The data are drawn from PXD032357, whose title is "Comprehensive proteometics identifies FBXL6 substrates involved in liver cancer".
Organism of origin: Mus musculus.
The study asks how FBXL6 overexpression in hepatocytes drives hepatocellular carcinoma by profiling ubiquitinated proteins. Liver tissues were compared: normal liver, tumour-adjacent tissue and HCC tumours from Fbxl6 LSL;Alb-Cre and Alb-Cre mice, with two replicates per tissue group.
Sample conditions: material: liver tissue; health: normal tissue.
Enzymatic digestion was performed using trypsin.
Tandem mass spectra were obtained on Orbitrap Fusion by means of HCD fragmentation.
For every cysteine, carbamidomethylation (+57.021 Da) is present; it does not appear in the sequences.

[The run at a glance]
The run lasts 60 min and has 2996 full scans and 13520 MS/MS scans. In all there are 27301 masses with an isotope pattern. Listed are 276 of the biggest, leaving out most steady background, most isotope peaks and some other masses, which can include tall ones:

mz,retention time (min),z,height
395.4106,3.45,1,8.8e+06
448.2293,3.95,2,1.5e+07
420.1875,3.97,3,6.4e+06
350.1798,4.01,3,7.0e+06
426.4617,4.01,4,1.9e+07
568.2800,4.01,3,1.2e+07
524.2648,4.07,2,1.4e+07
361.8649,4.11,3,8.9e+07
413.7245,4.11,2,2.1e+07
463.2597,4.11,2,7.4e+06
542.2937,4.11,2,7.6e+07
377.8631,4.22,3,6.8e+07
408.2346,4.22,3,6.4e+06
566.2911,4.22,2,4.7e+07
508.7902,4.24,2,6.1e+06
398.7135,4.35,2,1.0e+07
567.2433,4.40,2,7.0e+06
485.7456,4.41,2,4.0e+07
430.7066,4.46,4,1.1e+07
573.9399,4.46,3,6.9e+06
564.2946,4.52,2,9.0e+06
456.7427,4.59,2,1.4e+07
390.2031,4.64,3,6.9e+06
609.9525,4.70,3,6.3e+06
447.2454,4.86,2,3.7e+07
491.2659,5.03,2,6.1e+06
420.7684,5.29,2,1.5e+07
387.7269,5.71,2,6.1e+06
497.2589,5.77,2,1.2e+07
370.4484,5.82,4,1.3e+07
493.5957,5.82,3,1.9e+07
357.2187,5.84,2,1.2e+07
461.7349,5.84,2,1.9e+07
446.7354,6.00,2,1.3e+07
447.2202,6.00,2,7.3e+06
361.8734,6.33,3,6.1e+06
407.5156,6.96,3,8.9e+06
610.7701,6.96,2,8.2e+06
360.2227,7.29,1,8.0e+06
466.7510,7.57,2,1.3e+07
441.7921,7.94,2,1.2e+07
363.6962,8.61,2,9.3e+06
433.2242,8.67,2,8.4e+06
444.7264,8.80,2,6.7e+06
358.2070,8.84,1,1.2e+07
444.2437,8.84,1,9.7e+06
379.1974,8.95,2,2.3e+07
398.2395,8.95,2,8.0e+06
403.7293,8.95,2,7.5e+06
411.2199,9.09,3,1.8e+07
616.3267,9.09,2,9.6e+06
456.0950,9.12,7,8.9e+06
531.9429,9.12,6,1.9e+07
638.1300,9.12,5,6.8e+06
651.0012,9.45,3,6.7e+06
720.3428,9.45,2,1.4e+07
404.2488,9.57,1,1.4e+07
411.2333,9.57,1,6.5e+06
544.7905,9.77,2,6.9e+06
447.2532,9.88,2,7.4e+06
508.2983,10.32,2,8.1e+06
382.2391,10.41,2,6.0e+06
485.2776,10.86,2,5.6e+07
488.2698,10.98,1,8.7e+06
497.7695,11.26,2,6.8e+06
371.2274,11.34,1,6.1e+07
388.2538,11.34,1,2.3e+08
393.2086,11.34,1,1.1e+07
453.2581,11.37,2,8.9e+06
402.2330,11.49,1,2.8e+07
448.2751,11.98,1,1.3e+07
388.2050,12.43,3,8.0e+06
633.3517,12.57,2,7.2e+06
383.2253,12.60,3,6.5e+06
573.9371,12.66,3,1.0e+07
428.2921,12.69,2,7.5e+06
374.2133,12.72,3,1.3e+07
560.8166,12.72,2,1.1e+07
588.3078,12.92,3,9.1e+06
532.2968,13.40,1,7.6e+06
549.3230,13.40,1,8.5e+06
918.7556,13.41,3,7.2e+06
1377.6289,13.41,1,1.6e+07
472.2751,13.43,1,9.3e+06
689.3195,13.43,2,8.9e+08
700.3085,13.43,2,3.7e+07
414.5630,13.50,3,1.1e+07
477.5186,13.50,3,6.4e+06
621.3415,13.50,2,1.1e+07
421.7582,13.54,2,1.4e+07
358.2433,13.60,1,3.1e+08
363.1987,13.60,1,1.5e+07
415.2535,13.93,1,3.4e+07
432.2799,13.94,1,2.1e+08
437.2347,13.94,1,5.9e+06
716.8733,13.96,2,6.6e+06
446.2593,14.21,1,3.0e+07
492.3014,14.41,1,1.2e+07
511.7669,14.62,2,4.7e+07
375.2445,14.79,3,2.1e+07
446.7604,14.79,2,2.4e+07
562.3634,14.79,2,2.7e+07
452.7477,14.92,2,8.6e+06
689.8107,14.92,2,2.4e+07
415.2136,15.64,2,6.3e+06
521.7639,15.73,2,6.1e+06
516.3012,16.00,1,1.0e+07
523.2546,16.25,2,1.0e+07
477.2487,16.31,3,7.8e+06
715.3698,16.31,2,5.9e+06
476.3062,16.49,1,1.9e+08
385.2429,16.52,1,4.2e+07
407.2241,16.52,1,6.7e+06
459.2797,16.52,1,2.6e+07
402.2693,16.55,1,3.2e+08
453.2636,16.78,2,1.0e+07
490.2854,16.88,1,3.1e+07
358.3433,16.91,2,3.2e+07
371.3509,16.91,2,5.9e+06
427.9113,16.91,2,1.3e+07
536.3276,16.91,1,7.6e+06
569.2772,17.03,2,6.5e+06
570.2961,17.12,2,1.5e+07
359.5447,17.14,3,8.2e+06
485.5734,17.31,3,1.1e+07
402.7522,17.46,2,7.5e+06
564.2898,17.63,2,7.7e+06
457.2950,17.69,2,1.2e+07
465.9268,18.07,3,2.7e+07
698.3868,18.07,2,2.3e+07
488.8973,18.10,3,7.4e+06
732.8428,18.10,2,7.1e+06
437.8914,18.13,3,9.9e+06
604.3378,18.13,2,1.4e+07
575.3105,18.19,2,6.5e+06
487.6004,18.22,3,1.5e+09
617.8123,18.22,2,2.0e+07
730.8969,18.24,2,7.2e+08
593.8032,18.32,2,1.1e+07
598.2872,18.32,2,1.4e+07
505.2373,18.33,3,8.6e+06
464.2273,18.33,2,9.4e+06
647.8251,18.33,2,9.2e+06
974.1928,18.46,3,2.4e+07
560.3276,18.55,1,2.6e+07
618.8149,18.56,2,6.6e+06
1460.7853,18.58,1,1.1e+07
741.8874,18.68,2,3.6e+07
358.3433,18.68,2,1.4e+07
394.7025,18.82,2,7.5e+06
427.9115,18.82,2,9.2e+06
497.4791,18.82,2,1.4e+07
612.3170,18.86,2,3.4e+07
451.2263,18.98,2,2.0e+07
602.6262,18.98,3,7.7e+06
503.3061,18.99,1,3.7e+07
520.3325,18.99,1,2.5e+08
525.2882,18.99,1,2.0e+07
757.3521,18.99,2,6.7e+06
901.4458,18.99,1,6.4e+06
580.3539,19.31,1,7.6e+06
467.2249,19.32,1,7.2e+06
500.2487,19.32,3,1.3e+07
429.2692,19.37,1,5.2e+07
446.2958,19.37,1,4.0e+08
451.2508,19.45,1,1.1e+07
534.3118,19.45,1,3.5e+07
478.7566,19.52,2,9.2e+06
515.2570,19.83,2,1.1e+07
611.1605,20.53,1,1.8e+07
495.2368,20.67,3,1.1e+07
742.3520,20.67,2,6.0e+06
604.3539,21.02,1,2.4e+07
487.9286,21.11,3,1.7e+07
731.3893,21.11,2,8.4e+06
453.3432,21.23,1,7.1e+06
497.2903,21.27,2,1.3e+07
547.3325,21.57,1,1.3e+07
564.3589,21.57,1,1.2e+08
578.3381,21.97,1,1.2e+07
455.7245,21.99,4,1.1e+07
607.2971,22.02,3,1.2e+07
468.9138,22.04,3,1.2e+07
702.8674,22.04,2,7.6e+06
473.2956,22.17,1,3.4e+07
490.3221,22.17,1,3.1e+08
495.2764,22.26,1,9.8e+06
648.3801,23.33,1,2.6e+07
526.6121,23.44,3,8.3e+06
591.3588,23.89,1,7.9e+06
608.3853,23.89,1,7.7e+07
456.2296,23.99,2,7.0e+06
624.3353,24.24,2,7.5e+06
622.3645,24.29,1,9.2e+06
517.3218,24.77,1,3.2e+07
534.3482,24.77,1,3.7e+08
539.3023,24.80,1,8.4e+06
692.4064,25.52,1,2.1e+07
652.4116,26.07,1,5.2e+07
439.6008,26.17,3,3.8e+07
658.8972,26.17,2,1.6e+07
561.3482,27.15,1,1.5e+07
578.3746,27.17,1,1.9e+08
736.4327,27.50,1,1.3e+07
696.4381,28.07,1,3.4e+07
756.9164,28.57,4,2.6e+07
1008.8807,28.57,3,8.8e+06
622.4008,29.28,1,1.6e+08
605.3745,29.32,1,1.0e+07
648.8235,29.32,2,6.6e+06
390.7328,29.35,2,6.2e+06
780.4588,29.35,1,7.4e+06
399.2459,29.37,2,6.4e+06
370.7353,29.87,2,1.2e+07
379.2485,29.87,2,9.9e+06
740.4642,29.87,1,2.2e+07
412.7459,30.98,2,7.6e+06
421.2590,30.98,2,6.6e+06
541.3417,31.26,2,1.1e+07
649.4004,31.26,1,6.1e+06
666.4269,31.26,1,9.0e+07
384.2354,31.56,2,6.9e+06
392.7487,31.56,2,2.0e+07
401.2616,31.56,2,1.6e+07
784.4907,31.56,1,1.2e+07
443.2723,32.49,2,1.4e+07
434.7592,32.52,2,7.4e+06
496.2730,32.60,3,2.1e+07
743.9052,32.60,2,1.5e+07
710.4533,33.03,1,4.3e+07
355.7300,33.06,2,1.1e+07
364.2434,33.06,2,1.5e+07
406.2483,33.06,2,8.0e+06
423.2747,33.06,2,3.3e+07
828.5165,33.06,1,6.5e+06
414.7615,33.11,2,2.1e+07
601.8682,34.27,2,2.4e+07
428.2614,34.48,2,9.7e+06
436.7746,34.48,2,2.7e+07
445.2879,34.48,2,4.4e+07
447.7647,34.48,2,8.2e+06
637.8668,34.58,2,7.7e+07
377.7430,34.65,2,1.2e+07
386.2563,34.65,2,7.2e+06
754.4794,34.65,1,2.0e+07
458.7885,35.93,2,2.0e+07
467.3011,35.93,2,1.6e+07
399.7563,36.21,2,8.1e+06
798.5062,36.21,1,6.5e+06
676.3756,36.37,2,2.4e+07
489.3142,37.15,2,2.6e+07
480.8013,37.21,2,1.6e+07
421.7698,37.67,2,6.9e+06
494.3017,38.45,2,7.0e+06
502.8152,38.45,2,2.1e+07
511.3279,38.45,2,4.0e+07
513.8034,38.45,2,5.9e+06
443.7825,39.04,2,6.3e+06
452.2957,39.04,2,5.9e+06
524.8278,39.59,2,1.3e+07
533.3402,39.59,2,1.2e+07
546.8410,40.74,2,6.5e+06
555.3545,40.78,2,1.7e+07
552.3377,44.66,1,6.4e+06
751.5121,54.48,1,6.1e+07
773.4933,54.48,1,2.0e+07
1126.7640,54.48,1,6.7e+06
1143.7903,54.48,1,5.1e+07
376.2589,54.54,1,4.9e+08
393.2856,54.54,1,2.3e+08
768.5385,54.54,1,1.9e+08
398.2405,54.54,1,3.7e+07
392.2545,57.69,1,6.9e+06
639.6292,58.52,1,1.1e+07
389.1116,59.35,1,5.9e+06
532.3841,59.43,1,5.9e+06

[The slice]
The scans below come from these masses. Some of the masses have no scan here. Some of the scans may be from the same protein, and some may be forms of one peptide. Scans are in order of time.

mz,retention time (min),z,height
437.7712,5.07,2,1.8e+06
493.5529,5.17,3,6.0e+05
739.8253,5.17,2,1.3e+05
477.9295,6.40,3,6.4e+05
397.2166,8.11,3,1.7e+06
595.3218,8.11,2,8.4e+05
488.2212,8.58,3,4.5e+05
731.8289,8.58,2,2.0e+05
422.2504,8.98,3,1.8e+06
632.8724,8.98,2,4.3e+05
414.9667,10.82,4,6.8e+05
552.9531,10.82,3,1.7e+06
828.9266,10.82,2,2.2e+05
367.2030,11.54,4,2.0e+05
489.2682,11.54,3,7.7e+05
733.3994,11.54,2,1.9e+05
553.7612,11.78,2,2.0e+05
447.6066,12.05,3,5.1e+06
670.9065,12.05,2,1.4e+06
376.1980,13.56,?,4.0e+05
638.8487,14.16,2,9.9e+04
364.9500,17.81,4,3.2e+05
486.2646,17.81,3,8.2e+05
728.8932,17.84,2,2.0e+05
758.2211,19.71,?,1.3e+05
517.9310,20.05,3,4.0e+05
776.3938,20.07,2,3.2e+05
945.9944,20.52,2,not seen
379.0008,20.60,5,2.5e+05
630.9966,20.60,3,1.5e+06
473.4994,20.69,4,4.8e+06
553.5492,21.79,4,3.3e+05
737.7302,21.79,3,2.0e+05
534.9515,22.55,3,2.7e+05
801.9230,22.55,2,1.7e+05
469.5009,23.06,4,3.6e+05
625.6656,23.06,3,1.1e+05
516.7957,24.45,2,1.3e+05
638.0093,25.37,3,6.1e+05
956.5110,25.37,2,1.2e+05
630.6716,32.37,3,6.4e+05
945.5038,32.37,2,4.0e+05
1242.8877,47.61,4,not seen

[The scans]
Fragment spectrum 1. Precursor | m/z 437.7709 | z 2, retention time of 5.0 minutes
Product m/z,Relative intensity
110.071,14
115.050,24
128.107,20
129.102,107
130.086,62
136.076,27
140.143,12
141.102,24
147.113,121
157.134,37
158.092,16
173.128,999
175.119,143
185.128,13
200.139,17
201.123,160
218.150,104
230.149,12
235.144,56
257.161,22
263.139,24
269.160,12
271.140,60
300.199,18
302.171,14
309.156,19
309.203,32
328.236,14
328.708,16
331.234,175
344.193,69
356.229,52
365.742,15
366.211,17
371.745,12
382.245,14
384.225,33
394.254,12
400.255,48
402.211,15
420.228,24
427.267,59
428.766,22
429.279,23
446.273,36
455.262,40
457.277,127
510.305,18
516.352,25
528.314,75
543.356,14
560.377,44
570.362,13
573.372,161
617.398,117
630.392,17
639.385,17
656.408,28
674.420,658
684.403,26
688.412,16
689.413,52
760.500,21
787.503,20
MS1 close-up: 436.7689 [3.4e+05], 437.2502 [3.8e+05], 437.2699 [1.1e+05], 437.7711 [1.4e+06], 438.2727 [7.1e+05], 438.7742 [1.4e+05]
Match: SLTK(gg)LAK
How sure: 99%
Fragment matches: {"129.102": "y1-H2O", "130.086": "y1-NH3", "147.113": "y1", "157.134": "LA-CO internal", "173.128": "a2", "185.128": "LA internal", "200.139": "y2-H2O", "201.123": "b2", "218.150": "y2", "302.171": "b3", "328.236": "K(gg)L-CO internal", "328.708": "y5-H2O^2", "331.234": "y3", "344.193": "TK(gg) internal", "356.229": "K(gg)L internal", "394.254": "y6^2", "427.267": "K(gg)LA internal", "428.766": "precursor-H2O^2", "457.277": "LTK(gg) internal", "528.314": "TK(gg)LA internal", "570.362": "LTK(gg)L internal", "573.372": "y4", "639.385": "b5-H2O", "656.408": "y5-H2O", "674.420": "y5", "787.503": "y6"}

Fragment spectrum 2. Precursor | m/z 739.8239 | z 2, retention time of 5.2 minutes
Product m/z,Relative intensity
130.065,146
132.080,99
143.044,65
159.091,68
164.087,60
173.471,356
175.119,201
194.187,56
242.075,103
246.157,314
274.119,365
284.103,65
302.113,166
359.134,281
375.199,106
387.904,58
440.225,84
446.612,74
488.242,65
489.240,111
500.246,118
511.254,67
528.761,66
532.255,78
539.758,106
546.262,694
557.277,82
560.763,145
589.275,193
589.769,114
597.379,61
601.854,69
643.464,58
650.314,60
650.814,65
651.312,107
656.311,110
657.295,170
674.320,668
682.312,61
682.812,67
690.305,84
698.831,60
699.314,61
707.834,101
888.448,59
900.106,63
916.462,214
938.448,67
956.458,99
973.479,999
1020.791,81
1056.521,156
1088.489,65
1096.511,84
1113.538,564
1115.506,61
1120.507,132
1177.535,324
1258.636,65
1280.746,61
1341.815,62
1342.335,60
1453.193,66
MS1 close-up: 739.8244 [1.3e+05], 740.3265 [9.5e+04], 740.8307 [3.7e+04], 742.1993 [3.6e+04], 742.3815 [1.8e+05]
Match: DWGM(ox)GK(gg)QGNEAR
How sure: 99%
Fragment matches: {"159.091": "Imm-W", "175.119": "y1", "246.157": "y2", "274.119": "a2", "284.103": "b2-H2O", "302.113": "b2", "359.134": "b3", "375.199": "y3", "489.240": "y4", "528.761": "y9-CH4SO^2", "546.262": "y5", "560.763": "y9^2", "589.275": "y10^2", "650.314": "y11-CH4SO^2", "650.814": "y11-CH4SO^2 iso1", "656.311": "y6-H2O", "657.295": "y6-NH3", "674.320": "y6", "682.312": "y11^2", "682.812": "y11^2 iso1", "916.462": "y7", "956.458": "y8-NH3", "973.479": "y8", "1056.521": "y9-CH4SO", "1113.538": "y10-CH4SO", "1120.507": "y9", "1177.535": "y10"}

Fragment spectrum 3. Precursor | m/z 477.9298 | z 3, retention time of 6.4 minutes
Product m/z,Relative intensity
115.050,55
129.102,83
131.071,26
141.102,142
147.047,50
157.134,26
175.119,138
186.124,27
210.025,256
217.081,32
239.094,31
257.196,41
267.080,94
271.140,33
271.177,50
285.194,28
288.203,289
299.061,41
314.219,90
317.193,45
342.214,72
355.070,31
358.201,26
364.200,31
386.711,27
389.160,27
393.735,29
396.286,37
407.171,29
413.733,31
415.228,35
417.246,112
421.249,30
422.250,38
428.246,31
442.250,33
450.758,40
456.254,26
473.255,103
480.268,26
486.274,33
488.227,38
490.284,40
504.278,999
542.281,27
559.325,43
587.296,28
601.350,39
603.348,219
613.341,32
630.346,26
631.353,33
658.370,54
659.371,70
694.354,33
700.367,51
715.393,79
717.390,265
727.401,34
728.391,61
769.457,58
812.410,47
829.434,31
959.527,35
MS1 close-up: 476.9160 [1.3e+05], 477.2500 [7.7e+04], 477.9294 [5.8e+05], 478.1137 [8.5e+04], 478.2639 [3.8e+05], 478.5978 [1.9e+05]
Match: K(gg)VMK(gg)NVSEIR
How sure: 70%
Fragment matches: {"175.119": "y1", "217.081": "SE internal", "271.177": "y2-NH3", "288.203": "y2", "314.219": "a2", "342.214": "b2", "358.201": "b4^2", "417.246": "y3", "456.254": "K(gg)NV internal", "473.255": "b3", "480.268": "y7^2", "488.227": "MK(gg)N internal", "504.278": "y4", "587.296": "VMK(gg)N internal", "603.348": "y5", "700.367": "y6-NH3", "715.393": "b4", "717.390": "y6", "812.410": "b5-NH3", "829.434": "b5", "959.527": "y7"}

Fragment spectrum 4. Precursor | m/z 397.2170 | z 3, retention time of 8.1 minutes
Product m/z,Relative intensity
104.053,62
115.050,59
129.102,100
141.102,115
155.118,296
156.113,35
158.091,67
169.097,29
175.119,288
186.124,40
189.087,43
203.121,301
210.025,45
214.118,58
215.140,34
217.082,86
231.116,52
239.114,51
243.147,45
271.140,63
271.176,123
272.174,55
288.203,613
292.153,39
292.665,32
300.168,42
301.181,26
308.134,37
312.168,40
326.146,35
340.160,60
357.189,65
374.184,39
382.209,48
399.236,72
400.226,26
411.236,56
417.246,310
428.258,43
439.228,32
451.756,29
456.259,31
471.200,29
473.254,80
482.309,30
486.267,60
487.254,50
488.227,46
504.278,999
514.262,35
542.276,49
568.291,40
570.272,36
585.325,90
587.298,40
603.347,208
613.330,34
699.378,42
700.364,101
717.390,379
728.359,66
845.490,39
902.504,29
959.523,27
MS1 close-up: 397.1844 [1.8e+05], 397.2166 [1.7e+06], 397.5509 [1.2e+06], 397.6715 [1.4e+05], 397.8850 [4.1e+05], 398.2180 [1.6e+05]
Match: VMK(gg)NVSEIR
How sure: 99%
Fragment matches: {"104.053": "Imm-M", "158.091": "y1-NH3", "175.119": "y1", "186.124": "NV-CO internal", "189.087": "SE-CO internal", "203.121": "a2", "214.118": "NV internal", "217.082": "SE internal", "231.116": "b2", "271.176": "y2-NH3", "288.203": "y2", "357.189": "K(gg)N internal", "374.184": "MK(gg) internal", "399.236": "y3-H2O", "417.246": "y3", "456.259": "K(gg)NV internal", "473.254": "b3", "486.267": "y4-H2O", "487.254": "y4-NH3", "488.227": "MK(gg)N internal", "504.278": "y4", "570.272": "b4-NH3", "587.298": "b4", "603.347": "y5", "699.378": "y6-H2O", "700.364": "y6-NH3", "717.390": "y6", "959.523": "y7"}

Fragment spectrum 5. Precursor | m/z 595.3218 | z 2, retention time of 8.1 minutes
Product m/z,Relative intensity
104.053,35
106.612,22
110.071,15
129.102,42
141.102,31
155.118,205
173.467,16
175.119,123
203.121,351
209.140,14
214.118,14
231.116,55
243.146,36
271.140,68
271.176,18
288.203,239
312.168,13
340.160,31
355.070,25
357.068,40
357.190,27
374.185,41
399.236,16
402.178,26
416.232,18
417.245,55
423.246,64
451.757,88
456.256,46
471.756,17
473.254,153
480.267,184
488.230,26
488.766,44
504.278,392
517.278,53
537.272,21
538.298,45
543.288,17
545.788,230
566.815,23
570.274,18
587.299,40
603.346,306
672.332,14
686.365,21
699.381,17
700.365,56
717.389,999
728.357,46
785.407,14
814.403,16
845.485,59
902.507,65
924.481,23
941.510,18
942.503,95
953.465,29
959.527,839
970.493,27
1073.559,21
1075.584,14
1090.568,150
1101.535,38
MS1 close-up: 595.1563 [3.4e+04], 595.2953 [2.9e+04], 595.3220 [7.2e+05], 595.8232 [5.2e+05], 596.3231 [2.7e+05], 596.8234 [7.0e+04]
Same neutral mass as scan 4, at another charge and at about the same time. Recurring here: that scan's b4, y1, y2, y3, y4, y5, y6 and y7.
Match: VMK(gg)NVSEIR
How sure: 99%
Fragment matches: {"104.053": "Imm-M", "175.119": "y1", "203.121": "a2", "214.118": "NV internal", "231.116": "b2", "271.176": "y2-NH3", "288.203": "y2", "357.190": "K(gg)N internal", "374.185": "MK(gg) internal", "399.236": "y3-H2O", "417.245": "y3", "456.256": "K(gg)NV internal", "471.756": "y7-NH3^2", "473.254": "b3", "480.267": "y7^2", "488.230": "MK(gg)N internal", "504.278": "y4", "537.272": "y8-NH3^2", "543.288": "K(gg)NVS internal", "545.788": "y8^2", "570.274": "b4-NH3", "587.299": "b4", "603.346": "y5", "686.365": "b5", "699.381": "y6-H2O", "700.365": "y6-NH3", "717.389": "y6", "941.510": "y7-H2O", "942.503": "y7-NH3", "959.527": "y7", "1090.568": "y8"}

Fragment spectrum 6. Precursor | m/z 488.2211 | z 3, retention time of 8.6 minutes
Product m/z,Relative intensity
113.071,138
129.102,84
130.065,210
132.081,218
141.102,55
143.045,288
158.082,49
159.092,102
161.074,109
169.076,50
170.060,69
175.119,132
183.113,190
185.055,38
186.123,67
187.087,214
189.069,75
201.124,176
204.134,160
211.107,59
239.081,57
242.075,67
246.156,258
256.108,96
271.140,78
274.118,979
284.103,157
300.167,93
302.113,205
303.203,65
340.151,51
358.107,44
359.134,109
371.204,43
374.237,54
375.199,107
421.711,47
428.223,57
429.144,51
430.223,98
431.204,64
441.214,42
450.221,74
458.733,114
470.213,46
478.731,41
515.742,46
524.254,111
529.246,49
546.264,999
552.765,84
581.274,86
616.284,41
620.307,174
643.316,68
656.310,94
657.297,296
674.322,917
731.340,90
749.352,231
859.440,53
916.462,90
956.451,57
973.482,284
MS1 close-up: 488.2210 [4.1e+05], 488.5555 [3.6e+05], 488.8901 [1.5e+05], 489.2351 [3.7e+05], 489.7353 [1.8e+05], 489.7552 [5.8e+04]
Relative to scan 2, the neutral mass is about 15.99 Da lighter. Shared peaks include scan 2's b3, y1, y2, y3, y5, y6, y7 and y8. Moved by the same mass, divided by the ion's charge: that scan's y9^2 to 552.765, y10^2 to 581.274.
Match: DWGMGK(gg)QGNEAR
How sure: 99%
Fragment matches: {"159.092": "Imm-W", "161.074": "GM-CO internal", "175.119": "y1", "189.069": "GM internal", "246.156": "y2", "274.118": "a2", "284.103": "b2-H2O", "300.167": "GK(gg) internal", "302.113": "b2", "359.134": "b3", "371.204": "K(gg)Q internal", "375.199": "y3", "428.223": "GK(gg)Q internal", "431.204": "MGK(gg) internal", "450.221": "y7-NH3^2", "458.733": "y7^2", "478.731": "y8-NH3^2", "546.264": "y5", "552.765": "y9^2", "581.274": "y10^2", "656.310": "y6-H2O", "657.297": "y6-NH3", "674.322": "y6", "916.462": "y7", "956.451": "y8-NH3", "973.482": "y8"}

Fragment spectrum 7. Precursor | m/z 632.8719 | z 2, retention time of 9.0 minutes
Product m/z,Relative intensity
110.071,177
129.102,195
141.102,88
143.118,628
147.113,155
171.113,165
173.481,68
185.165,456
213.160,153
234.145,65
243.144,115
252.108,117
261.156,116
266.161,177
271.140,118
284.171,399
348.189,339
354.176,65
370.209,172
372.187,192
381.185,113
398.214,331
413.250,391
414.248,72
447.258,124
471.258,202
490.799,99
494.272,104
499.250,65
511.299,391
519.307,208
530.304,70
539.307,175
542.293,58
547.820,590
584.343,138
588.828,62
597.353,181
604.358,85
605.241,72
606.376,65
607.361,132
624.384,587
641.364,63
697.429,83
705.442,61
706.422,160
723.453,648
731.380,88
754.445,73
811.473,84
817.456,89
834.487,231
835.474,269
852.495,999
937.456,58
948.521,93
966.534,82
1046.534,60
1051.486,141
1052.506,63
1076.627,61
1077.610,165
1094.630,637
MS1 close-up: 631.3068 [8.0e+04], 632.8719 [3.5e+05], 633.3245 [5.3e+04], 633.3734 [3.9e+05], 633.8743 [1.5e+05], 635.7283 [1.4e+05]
Match: AVK(gg)EVLLNHK
How sure: 99%
Fragment matches: {"110.071": "Imm-H", "129.102": "y1-H2O", "143.118": "a2", "147.113": "y1", "171.113": "b2", "185.165": "VL-CO internal", "213.160": "VL internal", "252.108": "NH internal", "266.161": "y2-H2O", "284.171": "y2", "354.176": "K(gg)E-H2O internal", "372.187": "K(gg)E internal", "381.185": "y3-NH3", "398.214": "y3", "413.250": "b3", "471.258": "VK(gg)E internal", "494.272": "y4-NH3", "511.299": "y4", "539.307": "y8-NH3^2", "542.293": "b4", "547.820": "y8^2", "584.343": "K(gg)EVL internal", "597.353": "y9^2", "607.361": "y5-NH3", "624.384": "y5", "641.364": "b5", "706.422": "y6-NH3", "723.453": "y6", "754.445": "b6", "834.487": "y7-H2O", "835.474": "y7-NH3", "852.495": "y7", "1076.627": "y8-H2O", "1077.610": "y8-NH3", "1094.630": "y8"}

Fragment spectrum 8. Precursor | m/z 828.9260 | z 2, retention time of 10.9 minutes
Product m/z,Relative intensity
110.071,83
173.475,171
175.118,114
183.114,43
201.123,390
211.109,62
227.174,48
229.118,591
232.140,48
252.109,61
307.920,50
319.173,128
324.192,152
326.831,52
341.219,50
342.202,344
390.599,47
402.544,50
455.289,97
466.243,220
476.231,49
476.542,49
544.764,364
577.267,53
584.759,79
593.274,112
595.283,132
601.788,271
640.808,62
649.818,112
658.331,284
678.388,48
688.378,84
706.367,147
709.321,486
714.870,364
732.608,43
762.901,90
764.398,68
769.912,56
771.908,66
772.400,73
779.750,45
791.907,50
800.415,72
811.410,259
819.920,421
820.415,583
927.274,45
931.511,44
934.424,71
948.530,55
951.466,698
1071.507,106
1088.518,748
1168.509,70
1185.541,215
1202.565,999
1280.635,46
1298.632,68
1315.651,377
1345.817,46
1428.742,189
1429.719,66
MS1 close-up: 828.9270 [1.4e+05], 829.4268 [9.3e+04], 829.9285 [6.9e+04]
Match: EVLLNHK(gg)NEFSGR
How sure: 99%
Fragment matches: {"110.071": "Imm-H", "175.118": "y1", "201.123": "a2", "211.109": "b2-H2O", "227.174": "LL internal", "229.118": "b2", "232.140": "y2", "252.109": "NH internal", "319.173": "y3", "324.192": "b3-H2O", "341.219": "LLN internal", "342.202": "b3", "455.289": "b4", "466.243": "y4", "476.231": "y7^2", "544.764": "y8^2", "577.267": "y5-H2O", "593.274": "y9-NH3^2", "595.283": "y5", "601.788": "y9^2", "649.818": "y10-NH3^2", "658.331": "y10^2", "688.378": "b6-H2O", "706.367": "y11-NH3^2", "709.321": "y6", "714.870": "y11^2", "764.398": "y12^2", "819.920": "precursor-H2O^2", "820.415": "precursor-NH3^2", "931.511": "b7-NH3", "934.424": "y7-NH3", "948.530": "b7", "951.466": "y7", "1071.507": "y8-NH3", "1088.518": "y8", "1185.541": "y9-NH3", "1202.565": "y9", "1298.632": "y10-NH3", "1315.651": "y10", "1428.742": "y11"}

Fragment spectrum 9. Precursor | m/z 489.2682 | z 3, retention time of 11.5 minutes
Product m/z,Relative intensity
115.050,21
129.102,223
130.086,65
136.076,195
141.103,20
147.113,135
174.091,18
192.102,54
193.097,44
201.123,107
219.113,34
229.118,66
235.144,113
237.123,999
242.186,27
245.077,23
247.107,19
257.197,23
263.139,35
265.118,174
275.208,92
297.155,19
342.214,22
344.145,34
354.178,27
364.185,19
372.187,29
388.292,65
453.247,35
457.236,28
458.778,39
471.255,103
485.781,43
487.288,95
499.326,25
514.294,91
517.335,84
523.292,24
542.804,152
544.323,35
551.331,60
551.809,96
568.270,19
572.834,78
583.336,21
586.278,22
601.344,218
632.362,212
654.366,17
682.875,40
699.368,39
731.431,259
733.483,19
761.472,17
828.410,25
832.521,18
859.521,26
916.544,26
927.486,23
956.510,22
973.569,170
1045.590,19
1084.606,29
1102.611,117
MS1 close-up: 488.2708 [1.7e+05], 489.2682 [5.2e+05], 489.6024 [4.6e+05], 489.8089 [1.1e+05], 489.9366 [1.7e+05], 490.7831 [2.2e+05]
Match: TYVEK(gg)VDELKK
How sure: 99%
Fragment matches: {"129.102": "y1-H2O", "130.086": "y1-NH3", "136.076": "Imm-Y", "147.113": "y1", "201.123": "VE-CO internal", "229.118": "VE internal", "235.144": "YV-CO internal", "237.123": "a2", "242.186": "LK internal", "245.077": "DE internal", "247.107": "b2-H2O", "257.197": "y2-H2O", "263.139": "YV internal", "265.118": "b2", "275.208": "y2", "342.214": "K(gg)V internal", "344.145": "VDE internal", "354.178": "EK(gg)-H2O internal", "364.185": "b3", "372.187": "EK(gg) internal", "388.292": "y3", "453.247": "VEK(gg)-H2O internal", "471.255": "VEK(gg) internal", "487.288": "y7^2", "499.326": "y4-H2O", "517.335": "y4", "542.804": "y8-H2O^2", "551.809": "y8^2", "601.344": "y9^2", "632.362": "y5", "682.875": "y10^2", "731.431": "y6", "973.569": "y7", "1084.606": "y8-H2O", "1102.611": "y8"}

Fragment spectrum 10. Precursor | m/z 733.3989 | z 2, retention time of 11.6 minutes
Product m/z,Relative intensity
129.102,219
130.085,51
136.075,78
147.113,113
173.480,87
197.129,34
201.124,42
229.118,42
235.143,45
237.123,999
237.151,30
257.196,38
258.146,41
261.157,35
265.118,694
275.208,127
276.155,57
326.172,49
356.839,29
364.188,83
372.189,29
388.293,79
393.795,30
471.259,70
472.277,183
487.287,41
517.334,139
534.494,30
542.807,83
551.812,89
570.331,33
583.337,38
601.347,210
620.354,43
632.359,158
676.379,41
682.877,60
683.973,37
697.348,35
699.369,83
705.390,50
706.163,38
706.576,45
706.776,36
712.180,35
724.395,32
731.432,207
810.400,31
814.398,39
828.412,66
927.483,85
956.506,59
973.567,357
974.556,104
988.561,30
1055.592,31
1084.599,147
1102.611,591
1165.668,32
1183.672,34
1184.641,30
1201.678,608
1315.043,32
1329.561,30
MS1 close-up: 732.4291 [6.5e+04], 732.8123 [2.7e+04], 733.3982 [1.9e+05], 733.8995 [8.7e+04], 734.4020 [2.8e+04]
The same neutral mass as scan 9, at another charge and at about the same time. The peaks in common include that scan's y5, y6, y7, y7^2, y8, y8^2, y9^2 and y10^2.
Match: TYVEK(gg)VDELKK
How sure: 99%
Fragment matches: {"129.102": "y1-H2O", "130.085": "y1-NH3", "136.075": "Imm-Y", "147.113": "y1", "201.124": "VE-CO internal", "229.118": "VE internal", "237.123": "a2", "257.196": "y2-H2O", "265.118": "b2", "275.208": "y2", "364.188": "b3", "372.189": "EK(gg) internal", "388.293": "y3", "471.259": "VEK(gg) internal", "487.287": "y7^2", "517.334": "y4", "542.807": "y8-H2O^2", "551.812": "y8^2", "601.347": "y9^2", "632.359": "y5", "682.877": "y10^2", "724.395": "precursor-H2O^2", "731.432": "y6", "973.567": "y7", "1084.599": "y8-H2O", "1102.611": "y8", "1183.672": "y9-H2O", "1184.641": "y9-NH3", "1201.678": "y9"}

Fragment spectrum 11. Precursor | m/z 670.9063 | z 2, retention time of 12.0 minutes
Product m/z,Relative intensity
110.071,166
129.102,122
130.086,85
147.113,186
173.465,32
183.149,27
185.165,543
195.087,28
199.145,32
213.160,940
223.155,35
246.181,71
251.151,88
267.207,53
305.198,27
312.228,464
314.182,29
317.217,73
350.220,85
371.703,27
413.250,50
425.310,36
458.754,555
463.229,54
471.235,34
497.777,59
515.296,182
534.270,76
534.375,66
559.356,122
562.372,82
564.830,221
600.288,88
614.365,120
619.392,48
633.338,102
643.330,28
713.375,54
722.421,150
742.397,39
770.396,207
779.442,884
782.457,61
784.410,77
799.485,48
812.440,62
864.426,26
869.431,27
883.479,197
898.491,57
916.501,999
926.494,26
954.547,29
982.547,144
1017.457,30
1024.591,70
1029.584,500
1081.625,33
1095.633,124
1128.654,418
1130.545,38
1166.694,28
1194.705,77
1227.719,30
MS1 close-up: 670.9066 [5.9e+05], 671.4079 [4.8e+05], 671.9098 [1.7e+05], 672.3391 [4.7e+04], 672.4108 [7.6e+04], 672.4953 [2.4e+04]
Match: IVVLHGYK(gg)AVK
How sure: 99%
Fragment matches: {"110.071": "Imm-H", "129.102": "y1-H2O", "130.086": "y1-NH3", "147.113": "y1", "185.165": "a2", "195.087": "HG internal", "199.145": "VV internal", "213.160": "b2", "223.155": "LH-CO internal", "246.181": "y2", "251.151": "LH internal", "312.228": "b3", "314.182": "K(gg)A internal", "317.217": "y3", "350.220": "VLH internal", "413.250": "K(gg)AV internal", "425.310": "b4", "458.754": "y7^2", "463.229": "GYK(gg) internal", "471.235": "LHGY internal", "515.296": "y8^2", "534.270": "GYK(gg)A internal", "534.375": "a5", "559.356": "y4", "562.372": "b5", "564.830": "y9^2", "600.288": "HGYK(gg) internal", "614.365": "y10^2", "619.392": "b6", "722.421": "y5", "779.442": "y6", "782.457": "b7", "916.501": "y7", "1024.591": "b8", "1029.584": "y8", "1095.633": "b9", "1128.654": "y9", "1194.705": "b10", "1227.719": "y10"}

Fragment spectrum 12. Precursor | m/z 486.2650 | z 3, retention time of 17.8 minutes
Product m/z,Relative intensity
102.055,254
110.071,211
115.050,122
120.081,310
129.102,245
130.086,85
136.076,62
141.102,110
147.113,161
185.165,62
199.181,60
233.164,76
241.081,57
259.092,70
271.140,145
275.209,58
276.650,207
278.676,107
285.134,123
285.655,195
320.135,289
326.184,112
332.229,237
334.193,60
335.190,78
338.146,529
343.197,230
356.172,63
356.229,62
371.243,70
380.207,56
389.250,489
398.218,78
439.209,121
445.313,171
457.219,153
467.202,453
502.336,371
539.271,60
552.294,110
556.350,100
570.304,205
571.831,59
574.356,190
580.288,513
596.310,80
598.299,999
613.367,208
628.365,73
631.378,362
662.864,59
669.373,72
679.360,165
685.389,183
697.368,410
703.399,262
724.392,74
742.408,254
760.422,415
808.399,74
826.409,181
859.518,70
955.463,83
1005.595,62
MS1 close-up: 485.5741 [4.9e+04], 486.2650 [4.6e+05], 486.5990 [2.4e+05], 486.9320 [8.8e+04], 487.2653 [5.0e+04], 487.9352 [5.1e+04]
Match: EAHFLVEELK(gg)K
How sure: 99%
Fragment matches: {"102.055": "a1", "110.071": "Imm-H", "120.081": "Imm-F", "129.102": "y1-H2O", "130.086": "y1-NH3", "147.113": "y1", "241.081": "EE-H2O internal", "259.092": "EE internal", "285.134": "HF internal", "320.135": "b3-H2O", "338.146": "b3", "356.172": "AHF internal", "356.229": "LK(gg) internal", "371.243": "y2-H2O", "389.250": "y2", "398.218": "HFL internal", "467.202": "b4-H2O", "502.336": "y3", "570.304": "a5", "580.288": "b5-H2O", "598.299": "b5", "613.367": "y4-H2O", "631.378": "y4", "669.373": "a6", "679.360": "b6-H2O", "697.368": "b6", "742.408": "y5-H2O", "760.422": "y5", "808.399": "b7-H2O", "826.409": "b7"}

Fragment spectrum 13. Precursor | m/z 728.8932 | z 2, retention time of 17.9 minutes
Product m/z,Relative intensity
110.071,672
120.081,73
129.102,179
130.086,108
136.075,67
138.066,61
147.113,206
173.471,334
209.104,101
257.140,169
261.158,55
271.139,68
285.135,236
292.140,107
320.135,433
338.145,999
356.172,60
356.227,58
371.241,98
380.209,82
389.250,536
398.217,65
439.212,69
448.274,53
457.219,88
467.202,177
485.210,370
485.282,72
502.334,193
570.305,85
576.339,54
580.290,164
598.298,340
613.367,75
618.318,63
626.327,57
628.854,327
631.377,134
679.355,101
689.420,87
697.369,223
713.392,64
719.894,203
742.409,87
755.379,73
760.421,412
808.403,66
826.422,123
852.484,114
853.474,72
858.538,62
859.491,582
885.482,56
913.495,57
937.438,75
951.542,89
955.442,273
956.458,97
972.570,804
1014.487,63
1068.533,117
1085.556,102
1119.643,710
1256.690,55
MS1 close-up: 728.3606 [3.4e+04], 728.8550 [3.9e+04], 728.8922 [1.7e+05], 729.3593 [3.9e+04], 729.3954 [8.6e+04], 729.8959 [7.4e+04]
Same neutral mass as scan 12, at another charge and at about the same time. The peaks in common include scan 12's b3, b5, b6, y1, y2, y3, y4 and y5.
Match: EAHFLVEELK(gg)K
How sure: 99%
Fragment matches: {"110.071": "Imm-H", "120.081": "Imm-F", "129.102": "y1-H2O", "130.086": "y1-NH3", "147.113": "y1", "209.104": "AH internal", "257.140": "HF-CO internal", "261.158": "FL internal", "285.135": "HF internal", "320.135": "b3-H2O", "338.145": "b3", "356.172": "AHF internal", "356.227": "LK(gg) internal", "371.241": "y2-H2O", "389.250": "y2", "398.217": "HFL internal", "457.219": "a4", "467.202": "b4-H2O", "485.210": "b4", "502.334": "y3", "570.305": "a5", "580.290": "b5-H2O", "598.298": "b5", "613.367": "y4-H2O", "628.854": "y9^2", "631.377": "y4", "679.355": "b6-H2O", "697.369": "b6", "719.894": "precursor-H2O^2", "742.409": "y5-H2O", "760.421": "y5", "808.403": "b7-H2O", "859.491": "y6", "937.438": "b8-H2O", "955.442": "b8", "972.570": "y7", "1068.533": "b9", "1119.643": "y8", "1256.690": "y9"}

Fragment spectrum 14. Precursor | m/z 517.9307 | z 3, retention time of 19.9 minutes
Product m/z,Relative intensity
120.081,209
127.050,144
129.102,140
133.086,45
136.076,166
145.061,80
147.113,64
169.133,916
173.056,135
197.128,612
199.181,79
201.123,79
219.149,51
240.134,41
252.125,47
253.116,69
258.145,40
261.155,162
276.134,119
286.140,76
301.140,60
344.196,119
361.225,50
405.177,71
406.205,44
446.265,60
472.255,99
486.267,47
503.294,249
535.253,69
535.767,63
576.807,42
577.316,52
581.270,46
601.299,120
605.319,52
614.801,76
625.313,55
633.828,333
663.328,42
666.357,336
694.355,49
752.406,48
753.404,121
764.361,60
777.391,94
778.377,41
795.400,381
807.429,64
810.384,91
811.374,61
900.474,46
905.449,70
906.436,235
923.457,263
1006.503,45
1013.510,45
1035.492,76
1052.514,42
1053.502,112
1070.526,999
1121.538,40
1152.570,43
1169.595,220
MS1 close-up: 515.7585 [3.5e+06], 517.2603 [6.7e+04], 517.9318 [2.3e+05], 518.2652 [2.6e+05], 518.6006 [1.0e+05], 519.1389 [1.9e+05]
Match: GDIPVFQEYK(gg)NK
How sure: 99%
Fragment matches: {"120.081": "Imm-F", "129.102": "y1-H2O", "136.076": "Imm-Y", "145.061": "a2", "147.113": "y1", "169.133": "PV-CO internal", "173.056": "b2", "197.128": "PV internal", "258.145": "a3", "261.155": "y2", "276.134": "FQ internal", "286.140": "b3", "344.196": "PVF internal", "405.177": "FQE internal", "406.205": "YK(gg) internal", "472.255": "PVFQ internal", "486.267": "y3-NH3", "503.294": "y3", "535.253": "EYK(gg) internal", "535.767": "y7^2", "601.299": "PVFQE internal", "625.313": "y9-NH3^2", "633.828": "y9^2", "666.357": "y4", "764.361": "PVFQEY internal", "777.391": "y5-H2O", "778.377": "y5-NH3", "795.400": "y5", "905.449": "y6-H2O", "906.436": "y6-NH3", "923.457": "y6", "1052.514": "y7-H2O", "1053.502": "y7-NH3", "1070.526": "y7", "1152.570": "y8-NH3", "1169.595": "y8"}

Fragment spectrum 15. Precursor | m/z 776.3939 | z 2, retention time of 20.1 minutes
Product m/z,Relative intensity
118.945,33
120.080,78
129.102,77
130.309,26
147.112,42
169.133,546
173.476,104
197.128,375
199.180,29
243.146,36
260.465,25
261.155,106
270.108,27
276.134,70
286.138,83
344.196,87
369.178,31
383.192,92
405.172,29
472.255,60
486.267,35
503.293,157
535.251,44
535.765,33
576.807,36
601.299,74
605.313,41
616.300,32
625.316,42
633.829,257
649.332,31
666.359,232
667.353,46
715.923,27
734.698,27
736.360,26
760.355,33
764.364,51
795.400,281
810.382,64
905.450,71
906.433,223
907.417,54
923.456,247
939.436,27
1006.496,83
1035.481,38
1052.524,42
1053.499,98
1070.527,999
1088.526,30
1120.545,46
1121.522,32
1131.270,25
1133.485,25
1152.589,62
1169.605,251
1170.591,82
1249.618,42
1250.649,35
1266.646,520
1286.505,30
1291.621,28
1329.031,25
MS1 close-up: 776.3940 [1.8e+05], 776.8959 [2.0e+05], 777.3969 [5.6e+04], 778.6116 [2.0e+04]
The same neutral mass as scan 14, in a different charge state and at about the same time. Recurring here: that scan's y3, y4, y5, y6, y7, y7^2, y8 and y9^2.
Match: GDIPVFQEYK(gg)NK
How sure: 99%
Fragment matches: {"120.080": "Imm-F", "129.102": "y1-H2O", "147.112": "y1", "169.133": "PV-CO internal", "197.128": "PV internal", "243.146": "y2-H2O", "261.155": "y2", "276.134": "FQ internal", "286.138": "b3", "344.196": "PVF internal", "383.192": "b4", "472.255": "PVFQ internal", "486.267": "y3-NH3", "503.293": "y3", "535.251": "EYK(gg) internal", "535.765": "y7^2", "601.299": "PVFQE internal", "625.316": "y9-NH3^2", "633.829": "y9^2", "649.332": "y4-NH3", "666.359": "y4", "764.364": "PVFQEY internal", "795.400": "y5", "905.450": "y6-H2O", "906.433": "y6-NH3", "923.456": "y6", "1052.524": "y7-H2O", "1053.499": "y7-NH3", "1070.527": "y7", "1169.605": "y8", "1249.618": "y9-NH3", "1266.646": "y9", "1291.621": "b10"}

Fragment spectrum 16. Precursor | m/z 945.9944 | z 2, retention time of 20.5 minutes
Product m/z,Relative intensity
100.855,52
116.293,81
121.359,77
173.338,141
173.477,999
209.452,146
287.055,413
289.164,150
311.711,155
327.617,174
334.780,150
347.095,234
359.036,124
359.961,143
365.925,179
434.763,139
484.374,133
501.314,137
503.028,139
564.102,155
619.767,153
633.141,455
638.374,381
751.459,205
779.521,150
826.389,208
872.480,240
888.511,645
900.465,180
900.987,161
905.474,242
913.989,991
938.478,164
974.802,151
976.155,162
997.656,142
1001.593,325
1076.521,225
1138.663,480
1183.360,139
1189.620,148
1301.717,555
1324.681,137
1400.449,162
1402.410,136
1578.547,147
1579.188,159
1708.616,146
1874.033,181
Match: M(ox)GAQSVYHLHIHVLGGR
How sure: 99%
Fragment matches: {"289.164": "y3", "501.314": "y5", "638.374": "y6", "751.459": "y7", "826.389": "b8-CH4SO", "872.480": "y16^2", "888.511": "y8", "913.989": "precursor-CH4SO^2", "1001.593": "y9", "1076.521": "b10-CH4SO", "1138.663": "y10", "1189.620": "b11-CH4SO", "1301.717": "y11"}

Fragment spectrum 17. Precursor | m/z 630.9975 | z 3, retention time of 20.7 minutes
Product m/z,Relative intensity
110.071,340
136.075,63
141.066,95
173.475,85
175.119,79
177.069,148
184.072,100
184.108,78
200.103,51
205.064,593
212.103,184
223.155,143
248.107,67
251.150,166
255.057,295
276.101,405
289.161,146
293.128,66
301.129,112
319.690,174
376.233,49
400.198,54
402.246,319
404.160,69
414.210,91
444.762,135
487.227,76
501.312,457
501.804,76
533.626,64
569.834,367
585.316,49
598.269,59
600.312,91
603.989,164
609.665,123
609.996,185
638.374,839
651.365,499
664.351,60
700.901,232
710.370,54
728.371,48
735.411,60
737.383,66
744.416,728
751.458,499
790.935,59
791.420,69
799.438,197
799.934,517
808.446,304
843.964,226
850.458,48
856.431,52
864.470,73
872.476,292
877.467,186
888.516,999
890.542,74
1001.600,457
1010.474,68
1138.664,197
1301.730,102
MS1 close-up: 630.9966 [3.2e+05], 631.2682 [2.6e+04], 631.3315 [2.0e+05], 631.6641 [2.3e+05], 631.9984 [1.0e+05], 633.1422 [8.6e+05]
Same neutral mass as scan 16, in a different charge state and at about the same time. Shared peaks include scan 16's y5, y6, y7, y8, y9, y10, y11 and y16^2.
Match: M(ox)GAQSVYHLHIHVLGGR
How sure: 99%
Fragment matches: {"110.071": "Imm-H", "136.075": "Imm-Y", "141.066": "b2-CH4SO", "175.119": "y1", "177.069": "a2", "200.103": "AQ internal", "205.064": "b2", "212.103": "b3-CH4SO", "223.155": "HL-CO internal", "248.107": "a3", "251.150": "HL internal", "276.101": "b3", "289.161": "y3", "301.129": "YH internal", "319.690": "y6^2", "376.233": "y7^2", "400.198": "VYH internal", "402.246": "y4", "404.160": "b4", "444.762": "y8^2", "487.227": "SVYH internal", "501.312": "y5", "569.834": "y10^2", "609.665": "precursor-CH4SO^3", "609.996": "precursor-CH4SO^3 iso1", "638.374": "y6", "651.365": "y11^2", "700.901": "y12^2", "735.411": "y13-H2O^2", "744.416": "y13^2", "751.458": "y7", "799.438": "y14-H2O^2", "799.934": "y14-NH3^2", "808.446": "y14^2", "843.964": "y15^2", "872.476": "y16^2", "888.516": "y8", "1001.600": "y9", "1138.664": "y10", "1301.730": "y11"}

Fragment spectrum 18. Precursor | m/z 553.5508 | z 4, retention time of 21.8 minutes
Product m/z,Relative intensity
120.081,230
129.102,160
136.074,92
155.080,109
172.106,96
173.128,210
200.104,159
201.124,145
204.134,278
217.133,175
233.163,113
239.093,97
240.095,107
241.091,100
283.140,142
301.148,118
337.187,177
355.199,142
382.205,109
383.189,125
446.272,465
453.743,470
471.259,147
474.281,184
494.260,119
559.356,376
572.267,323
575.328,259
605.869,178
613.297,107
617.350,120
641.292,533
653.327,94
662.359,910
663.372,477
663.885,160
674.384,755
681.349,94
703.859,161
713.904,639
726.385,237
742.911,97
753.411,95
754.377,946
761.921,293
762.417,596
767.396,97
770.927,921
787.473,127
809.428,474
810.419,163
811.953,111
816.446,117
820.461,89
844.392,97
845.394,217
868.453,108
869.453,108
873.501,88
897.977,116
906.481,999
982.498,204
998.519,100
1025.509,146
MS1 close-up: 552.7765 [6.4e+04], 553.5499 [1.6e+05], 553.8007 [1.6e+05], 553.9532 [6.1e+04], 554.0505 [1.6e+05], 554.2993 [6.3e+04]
Match: QATVGDVNTDRPGLLDLK(gg)GK
How sure: 99%
Fragment matches: {"129.102": "y1-H2O", "155.080": "PG internal", "172.106": "a2", "173.128": "TV-CO internal", "200.104": "b2", "201.124": "TV internal", "204.134": "y2", "283.140": "b3-H2O", "301.148": "b3", "382.205": "b4-H2O", "383.189": "b4-NH3", "446.272": "y3", "471.259": "DLK(gg) internal", "559.356": "y4", "572.267": "b6", "605.869": "y10^2", "653.327": "b7-H2O", "674.384": "y5", "703.859": "b14-H2O^2", "713.904": "y12^2", "761.921": "y13-H2O^2", "762.417": "y13-NH3^2", "770.927": "y13^2", "787.473": "y6", "811.953": "y14-NH3^2", "820.461": "y14^2", "869.453": "y15-NH3^2", "897.977": "y16-NH3^2", "906.481": "y16^2"}

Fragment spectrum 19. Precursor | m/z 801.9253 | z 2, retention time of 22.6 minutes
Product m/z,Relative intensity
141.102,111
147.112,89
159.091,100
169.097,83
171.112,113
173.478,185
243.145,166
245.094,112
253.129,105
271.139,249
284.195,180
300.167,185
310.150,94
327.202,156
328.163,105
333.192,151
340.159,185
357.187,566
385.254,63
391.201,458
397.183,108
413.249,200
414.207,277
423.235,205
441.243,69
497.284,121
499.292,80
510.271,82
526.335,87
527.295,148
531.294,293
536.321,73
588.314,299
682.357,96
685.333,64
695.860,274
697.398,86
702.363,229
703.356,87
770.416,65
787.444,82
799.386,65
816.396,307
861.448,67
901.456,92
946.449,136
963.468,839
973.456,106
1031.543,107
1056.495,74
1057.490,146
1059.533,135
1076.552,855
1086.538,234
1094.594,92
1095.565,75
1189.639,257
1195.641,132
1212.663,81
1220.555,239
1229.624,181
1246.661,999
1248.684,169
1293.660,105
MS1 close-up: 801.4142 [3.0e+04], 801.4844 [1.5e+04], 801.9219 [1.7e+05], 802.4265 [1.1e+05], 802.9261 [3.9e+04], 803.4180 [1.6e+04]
Match: NK(gg)GIIFNNGPTWK
How sure: 99%
Fragment matches: {"147.112": "y1", "159.091": "Imm-W", "171.112": "GI internal", "284.195": "GII internal", "300.167": "K(gg)G internal", "333.192": "y2", "340.159": "b2-NH3", "357.187": "b2", "397.183": "b3-NH3", "413.249": "K(gg)GI internal", "414.207": "b3", "510.271": "b4-NH3", "526.335": "K(gg)GII internal", "527.295": "b4", "531.294": "y4", "588.314": "y5", "685.333": "y6-NH3", "702.363": "y6", "770.416": "b6-NH3", "787.444": "b6", "816.396": "y7", "946.449": "y8-NH3", "963.468": "y8", "1059.533": "y9-NH3", "1076.552": "y9", "1189.639": "y10", "1229.624": "y11-NH3", "1246.661": "y11"}

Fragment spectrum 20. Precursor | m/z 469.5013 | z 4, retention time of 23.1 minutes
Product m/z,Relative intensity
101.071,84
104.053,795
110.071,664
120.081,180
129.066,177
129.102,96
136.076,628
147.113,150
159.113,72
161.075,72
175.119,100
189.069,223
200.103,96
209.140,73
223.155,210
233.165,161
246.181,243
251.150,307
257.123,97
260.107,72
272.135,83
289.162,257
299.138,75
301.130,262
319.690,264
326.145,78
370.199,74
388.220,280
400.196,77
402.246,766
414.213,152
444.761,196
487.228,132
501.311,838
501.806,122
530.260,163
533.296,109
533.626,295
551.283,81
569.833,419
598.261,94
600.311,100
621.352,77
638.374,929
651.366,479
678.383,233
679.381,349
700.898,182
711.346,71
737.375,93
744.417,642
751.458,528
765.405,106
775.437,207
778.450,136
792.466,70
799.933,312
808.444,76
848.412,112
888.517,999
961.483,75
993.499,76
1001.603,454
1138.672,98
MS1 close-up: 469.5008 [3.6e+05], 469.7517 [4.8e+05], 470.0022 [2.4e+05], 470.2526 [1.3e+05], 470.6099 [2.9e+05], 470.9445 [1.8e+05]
Compared with scan 17, the neutral mass is about 15.99 Da lighter. Recurring here: scan 17's y8, y8^2, y9, y10^2, y11^2, y12^2, y13^2 and y14^2. Shifted by that mass: that scan's b2 to 189.069, b3 to 260.107.
Match: MGAQSVYHLHIHVLGGR
How sure: 99%
Fragment matches: {"101.071": "Imm-Q", "104.053": "Imm-M", "110.071": "Imm-H", "129.066": "GA internal", "136.076": "Imm-Y", "161.075": "a2", "175.119": "y1", "189.069": "b2", "200.103": "AQ internal", "223.155": "HL-CO internal", "251.150": "HL internal", "257.123": "GAQ internal", "260.107": "b3", "272.135": "y3-NH3", "289.162": "y3", "301.130": "YH internal", "319.690": "y6^2", "400.196": "VYH internal", "402.246": "y4", "414.213": "YHL internal", "444.761": "y8^2", "487.228": "SVYH internal", "501.311": "y5", "569.833": "y10^2", "621.352": "y6-NH3", "638.374": "y6", "651.366": "y11^2", "700.898": "y12^2", "737.375": "b13^2", "744.417": "y13^2", "751.458": "y7", "799.933": "y14-NH3^2", "808.444": "y14^2", "888.517": "y8", "1001.603": "y9"}

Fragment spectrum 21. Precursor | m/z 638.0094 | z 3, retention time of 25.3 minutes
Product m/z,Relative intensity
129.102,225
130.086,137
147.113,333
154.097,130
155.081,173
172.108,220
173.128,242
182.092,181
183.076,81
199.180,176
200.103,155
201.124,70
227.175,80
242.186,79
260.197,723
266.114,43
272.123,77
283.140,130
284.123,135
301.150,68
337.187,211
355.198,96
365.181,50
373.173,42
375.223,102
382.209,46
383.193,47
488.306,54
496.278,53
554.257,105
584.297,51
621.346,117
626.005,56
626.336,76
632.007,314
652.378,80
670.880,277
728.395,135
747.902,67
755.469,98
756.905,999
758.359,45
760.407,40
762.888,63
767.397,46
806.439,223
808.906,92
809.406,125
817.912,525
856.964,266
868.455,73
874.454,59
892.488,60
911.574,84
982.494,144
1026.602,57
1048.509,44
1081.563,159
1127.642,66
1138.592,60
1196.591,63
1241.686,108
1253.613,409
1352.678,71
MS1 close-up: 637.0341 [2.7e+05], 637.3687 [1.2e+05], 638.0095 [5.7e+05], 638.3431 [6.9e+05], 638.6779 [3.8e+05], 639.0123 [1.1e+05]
Relative to scan 18, the neutral mass is about 299.17 Da lighter. Recurring here: scan 18's b2 and b3. Moved by the same mass, divided by the ion's charge: that scan's y4 to 260.197 (y2 here), y5 to 375.223 (y3 here), y6 to 488.306 (y4 here), y13^2 to 621.346 (y11^2 here), y14^2 to 670.880 (y12^2 here).
Match: QATVGDVNTDRPGLLDLK
How sure: 99%
Fragment matches: {"129.102": "y1-H2O", "130.086": "y1-NH3", "147.113": "y1", "155.081": "PG internal", "172.108": "a2", "173.128": "TV-CO internal", "182.092": "b2-H2O", "183.076": "b2-NH3", "199.180": "LL-CO internal", "200.103": "b2", "201.124": "TV internal", "227.175": "LL internal", "242.186": "y2-H2O", "260.197": "y2", "272.123": "VGD internal", "283.140": "b3-H2O", "284.123": "b3-NH3", "301.150": "b3", "373.173": "TVGD internal", "375.223": "y3", "382.209": "b4-H2O", "383.193": "b4-NH3", "488.306": "y4", "496.278": "PGLLD internal", "554.257": "b6-H2O", "621.346": "y11^2", "632.007": "precursor-H2O^3", "670.880": "y12^2", "728.395": "y13^2", "747.902": "y14-H2O^2", "755.469": "y7", "756.905": "y14^2", "806.439": "y15^2", "817.912": "b16-H2O^2", "856.964": "y16^2", "874.454": "b17-H2O^2", "892.488": "y17^2", "911.574": "y8", "1026.602": "y9", "1127.642": "y10", "1241.686": "y11"}

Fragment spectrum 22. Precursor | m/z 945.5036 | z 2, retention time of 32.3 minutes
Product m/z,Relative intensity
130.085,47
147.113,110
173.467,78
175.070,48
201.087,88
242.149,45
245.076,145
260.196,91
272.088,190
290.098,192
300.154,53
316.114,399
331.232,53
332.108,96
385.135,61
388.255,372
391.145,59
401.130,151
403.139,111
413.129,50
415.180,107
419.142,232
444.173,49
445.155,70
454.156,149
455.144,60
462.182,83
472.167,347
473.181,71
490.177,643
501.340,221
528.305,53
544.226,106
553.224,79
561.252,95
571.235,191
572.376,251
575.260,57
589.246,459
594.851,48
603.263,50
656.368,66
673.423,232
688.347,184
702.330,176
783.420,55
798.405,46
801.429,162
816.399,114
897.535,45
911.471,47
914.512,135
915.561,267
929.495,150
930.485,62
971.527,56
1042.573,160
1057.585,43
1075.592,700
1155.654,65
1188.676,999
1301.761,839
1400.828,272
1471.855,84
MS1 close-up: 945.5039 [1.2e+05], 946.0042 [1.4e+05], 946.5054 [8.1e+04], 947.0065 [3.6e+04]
Match: SSDEAVILCK(gg)TAIGALK
How sure: 99%
Fragment matches: {"130.085": "y1-NH3", "147.113": "y1", "175.070": "b2", "201.087": "EA internal", "242.149": "AIG internal", "245.076": "DE internal", "260.196": "y2", "272.088": "b3-H2O", "290.098": "b3", "300.154": "EAV internal", "316.114": "DEA internal", "331.232": "y3", "332.108": "SDE internal", "388.255": "y4", "391.145": "a4", "401.130": "b4-H2O", "415.180": "DEAV internal", "419.142": "b4", "462.182": "a5", "472.167": "b5-H2O", "490.177": "b5", "501.340": "y5", "561.252": "a6", "571.235": "b6-H2O", "572.376": "y6", "575.260": "CK(gg)TA internal", "589.246": "b6", "673.423": "y7", "702.330": "b7", "915.561": "y8", "1057.585": "y9-H2O", "1075.592": "y9", "1188.676": "y10", "1301.761": "y11", "1400.828": "y12", "1471.855": "y13"}

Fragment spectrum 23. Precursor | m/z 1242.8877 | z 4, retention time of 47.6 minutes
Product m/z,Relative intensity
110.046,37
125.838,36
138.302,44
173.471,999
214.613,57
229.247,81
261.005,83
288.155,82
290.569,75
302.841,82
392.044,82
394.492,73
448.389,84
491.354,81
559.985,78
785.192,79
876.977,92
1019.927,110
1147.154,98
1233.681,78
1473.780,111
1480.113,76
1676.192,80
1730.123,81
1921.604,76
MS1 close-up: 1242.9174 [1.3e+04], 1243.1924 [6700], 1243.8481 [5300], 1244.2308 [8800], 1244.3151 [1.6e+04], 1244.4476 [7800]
Match: unknown

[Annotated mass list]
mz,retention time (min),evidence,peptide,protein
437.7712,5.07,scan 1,SLTK(gg)LAK,Cyp2e1
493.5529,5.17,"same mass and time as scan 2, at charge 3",DWGM(ox)GK(gg)QGNEAR,Cyp2e1
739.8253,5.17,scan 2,DWGM(ox)GK(gg)QGNEAR,Cyp2e1
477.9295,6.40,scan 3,K(gg)VMK(gg)NVSEIR (uncertain),"Cyp2e1, if the peptide is right"
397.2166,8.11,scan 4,VMK(gg)NVSEIR,Cyp2e1
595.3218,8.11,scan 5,VMK(gg)NVSEIR,Cyp2e1
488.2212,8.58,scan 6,DWGMGK(gg)QGNEAR,Cyp2e1
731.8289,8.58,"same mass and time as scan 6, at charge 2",DWGMGK(gg)QGNEAR,Cyp2e1
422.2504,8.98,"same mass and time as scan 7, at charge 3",AVK(gg)EVLLNHK,Cyp2e1
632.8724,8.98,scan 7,AVK(gg)EVLLNHK,Cyp2e1
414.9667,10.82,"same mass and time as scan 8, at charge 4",EVLLNHK(gg)NEFSGR,Cyp2e1
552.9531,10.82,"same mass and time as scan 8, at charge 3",EVLLNHK(gg)NEFSGR,Cyp2e1
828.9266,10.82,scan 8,EVLLNHK(gg)NEFSGR,Cyp2e1
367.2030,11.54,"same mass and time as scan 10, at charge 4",TYVEK(gg)VDELKK,Dbi
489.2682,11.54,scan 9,TYVEK(gg)VDELKK,Dbi
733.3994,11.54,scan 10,TYVEK(gg)VDELKK,Dbi
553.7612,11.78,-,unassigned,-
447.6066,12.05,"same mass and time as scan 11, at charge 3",IVVLHGYK(gg)AVK,Cyp2e1
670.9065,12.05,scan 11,IVVLHGYK(gg)AVK,Cyp2e1
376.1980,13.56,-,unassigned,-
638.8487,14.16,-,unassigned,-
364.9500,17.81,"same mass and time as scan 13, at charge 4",EAHFLVEELK(gg)K,Cyp2e1
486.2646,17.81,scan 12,EAHFLVEELK(gg)K,Cyp2e1
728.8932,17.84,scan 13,EAHFLVEELK(gg)K,Cyp2e1
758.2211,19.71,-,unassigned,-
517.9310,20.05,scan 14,GDIPVFQEYK(gg)NK,Cyp2e1
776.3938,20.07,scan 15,GDIPVFQEYK(gg)NK,Cyp2e1
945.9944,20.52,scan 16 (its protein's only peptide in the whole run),M(ox)GAQSVYHLHIHVLGGR,Hint2 (rests on one peptide)
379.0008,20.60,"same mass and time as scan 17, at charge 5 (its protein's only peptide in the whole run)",M(ox)GAQSVYHLHIHVLGGR,Hint2 (rests on one peptide)
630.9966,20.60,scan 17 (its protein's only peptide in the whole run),M(ox)GAQSVYHLHIHVLGGR,Hint2 (rests on one peptide)
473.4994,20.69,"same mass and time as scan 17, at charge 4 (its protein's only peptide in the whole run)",M(ox)GAQSVYHLHIHVLGGR,Hint2 (rests on one peptide)
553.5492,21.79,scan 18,QATVGDVNTDRPGLLDLK(gg)GK,Dbi
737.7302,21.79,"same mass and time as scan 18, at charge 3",QATVGDVNTDRPGLLDLK(gg)GK,Dbi
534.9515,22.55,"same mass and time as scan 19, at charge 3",NK(gg)GIIFNNGPTWK,Cyp2e1
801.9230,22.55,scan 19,NK(gg)GIIFNNGPTWK,Cyp2e1
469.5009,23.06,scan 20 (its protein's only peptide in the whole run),MGAQSVYHLHIHVLGGR,Hint2 (rests on one peptide)
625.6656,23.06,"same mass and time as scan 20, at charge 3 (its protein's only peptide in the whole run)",MGAQSVYHLHIHVLGGR,Hint2 (rests on one peptide)
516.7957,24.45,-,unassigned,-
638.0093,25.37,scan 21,QATVGDVNTDRPGLLDLK,Dbi
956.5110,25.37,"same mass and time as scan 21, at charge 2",QATVGDVNTDRPGLLDLK,Dbi
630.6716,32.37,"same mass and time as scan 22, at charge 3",SSDEAVILCK(gg)TAIGALK,Psmd13
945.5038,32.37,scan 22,SSDEAVILCK(gg)TAIGALK,Psmd13
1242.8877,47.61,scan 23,unassigned,-

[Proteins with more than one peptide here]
- Scans 1, 2, 4, 5, 6, 7, 8, 11, 12, 13, 14, 15 and 19: 9 peptides of Cytochrome P450 2E1 (Cyp2e1, Q05421). These scans cover residues 56-62, 77-123, 135-146, 150-160 and 235-243 of its 493 residues. Scan 3 may belong here too.
- Scans 9, 10, 18 and 21: 3 peptides of Acyl-CoA-binding protein (Dbi, P31786). These scans cover residues 34-53 and 73-83 of its 87 residues.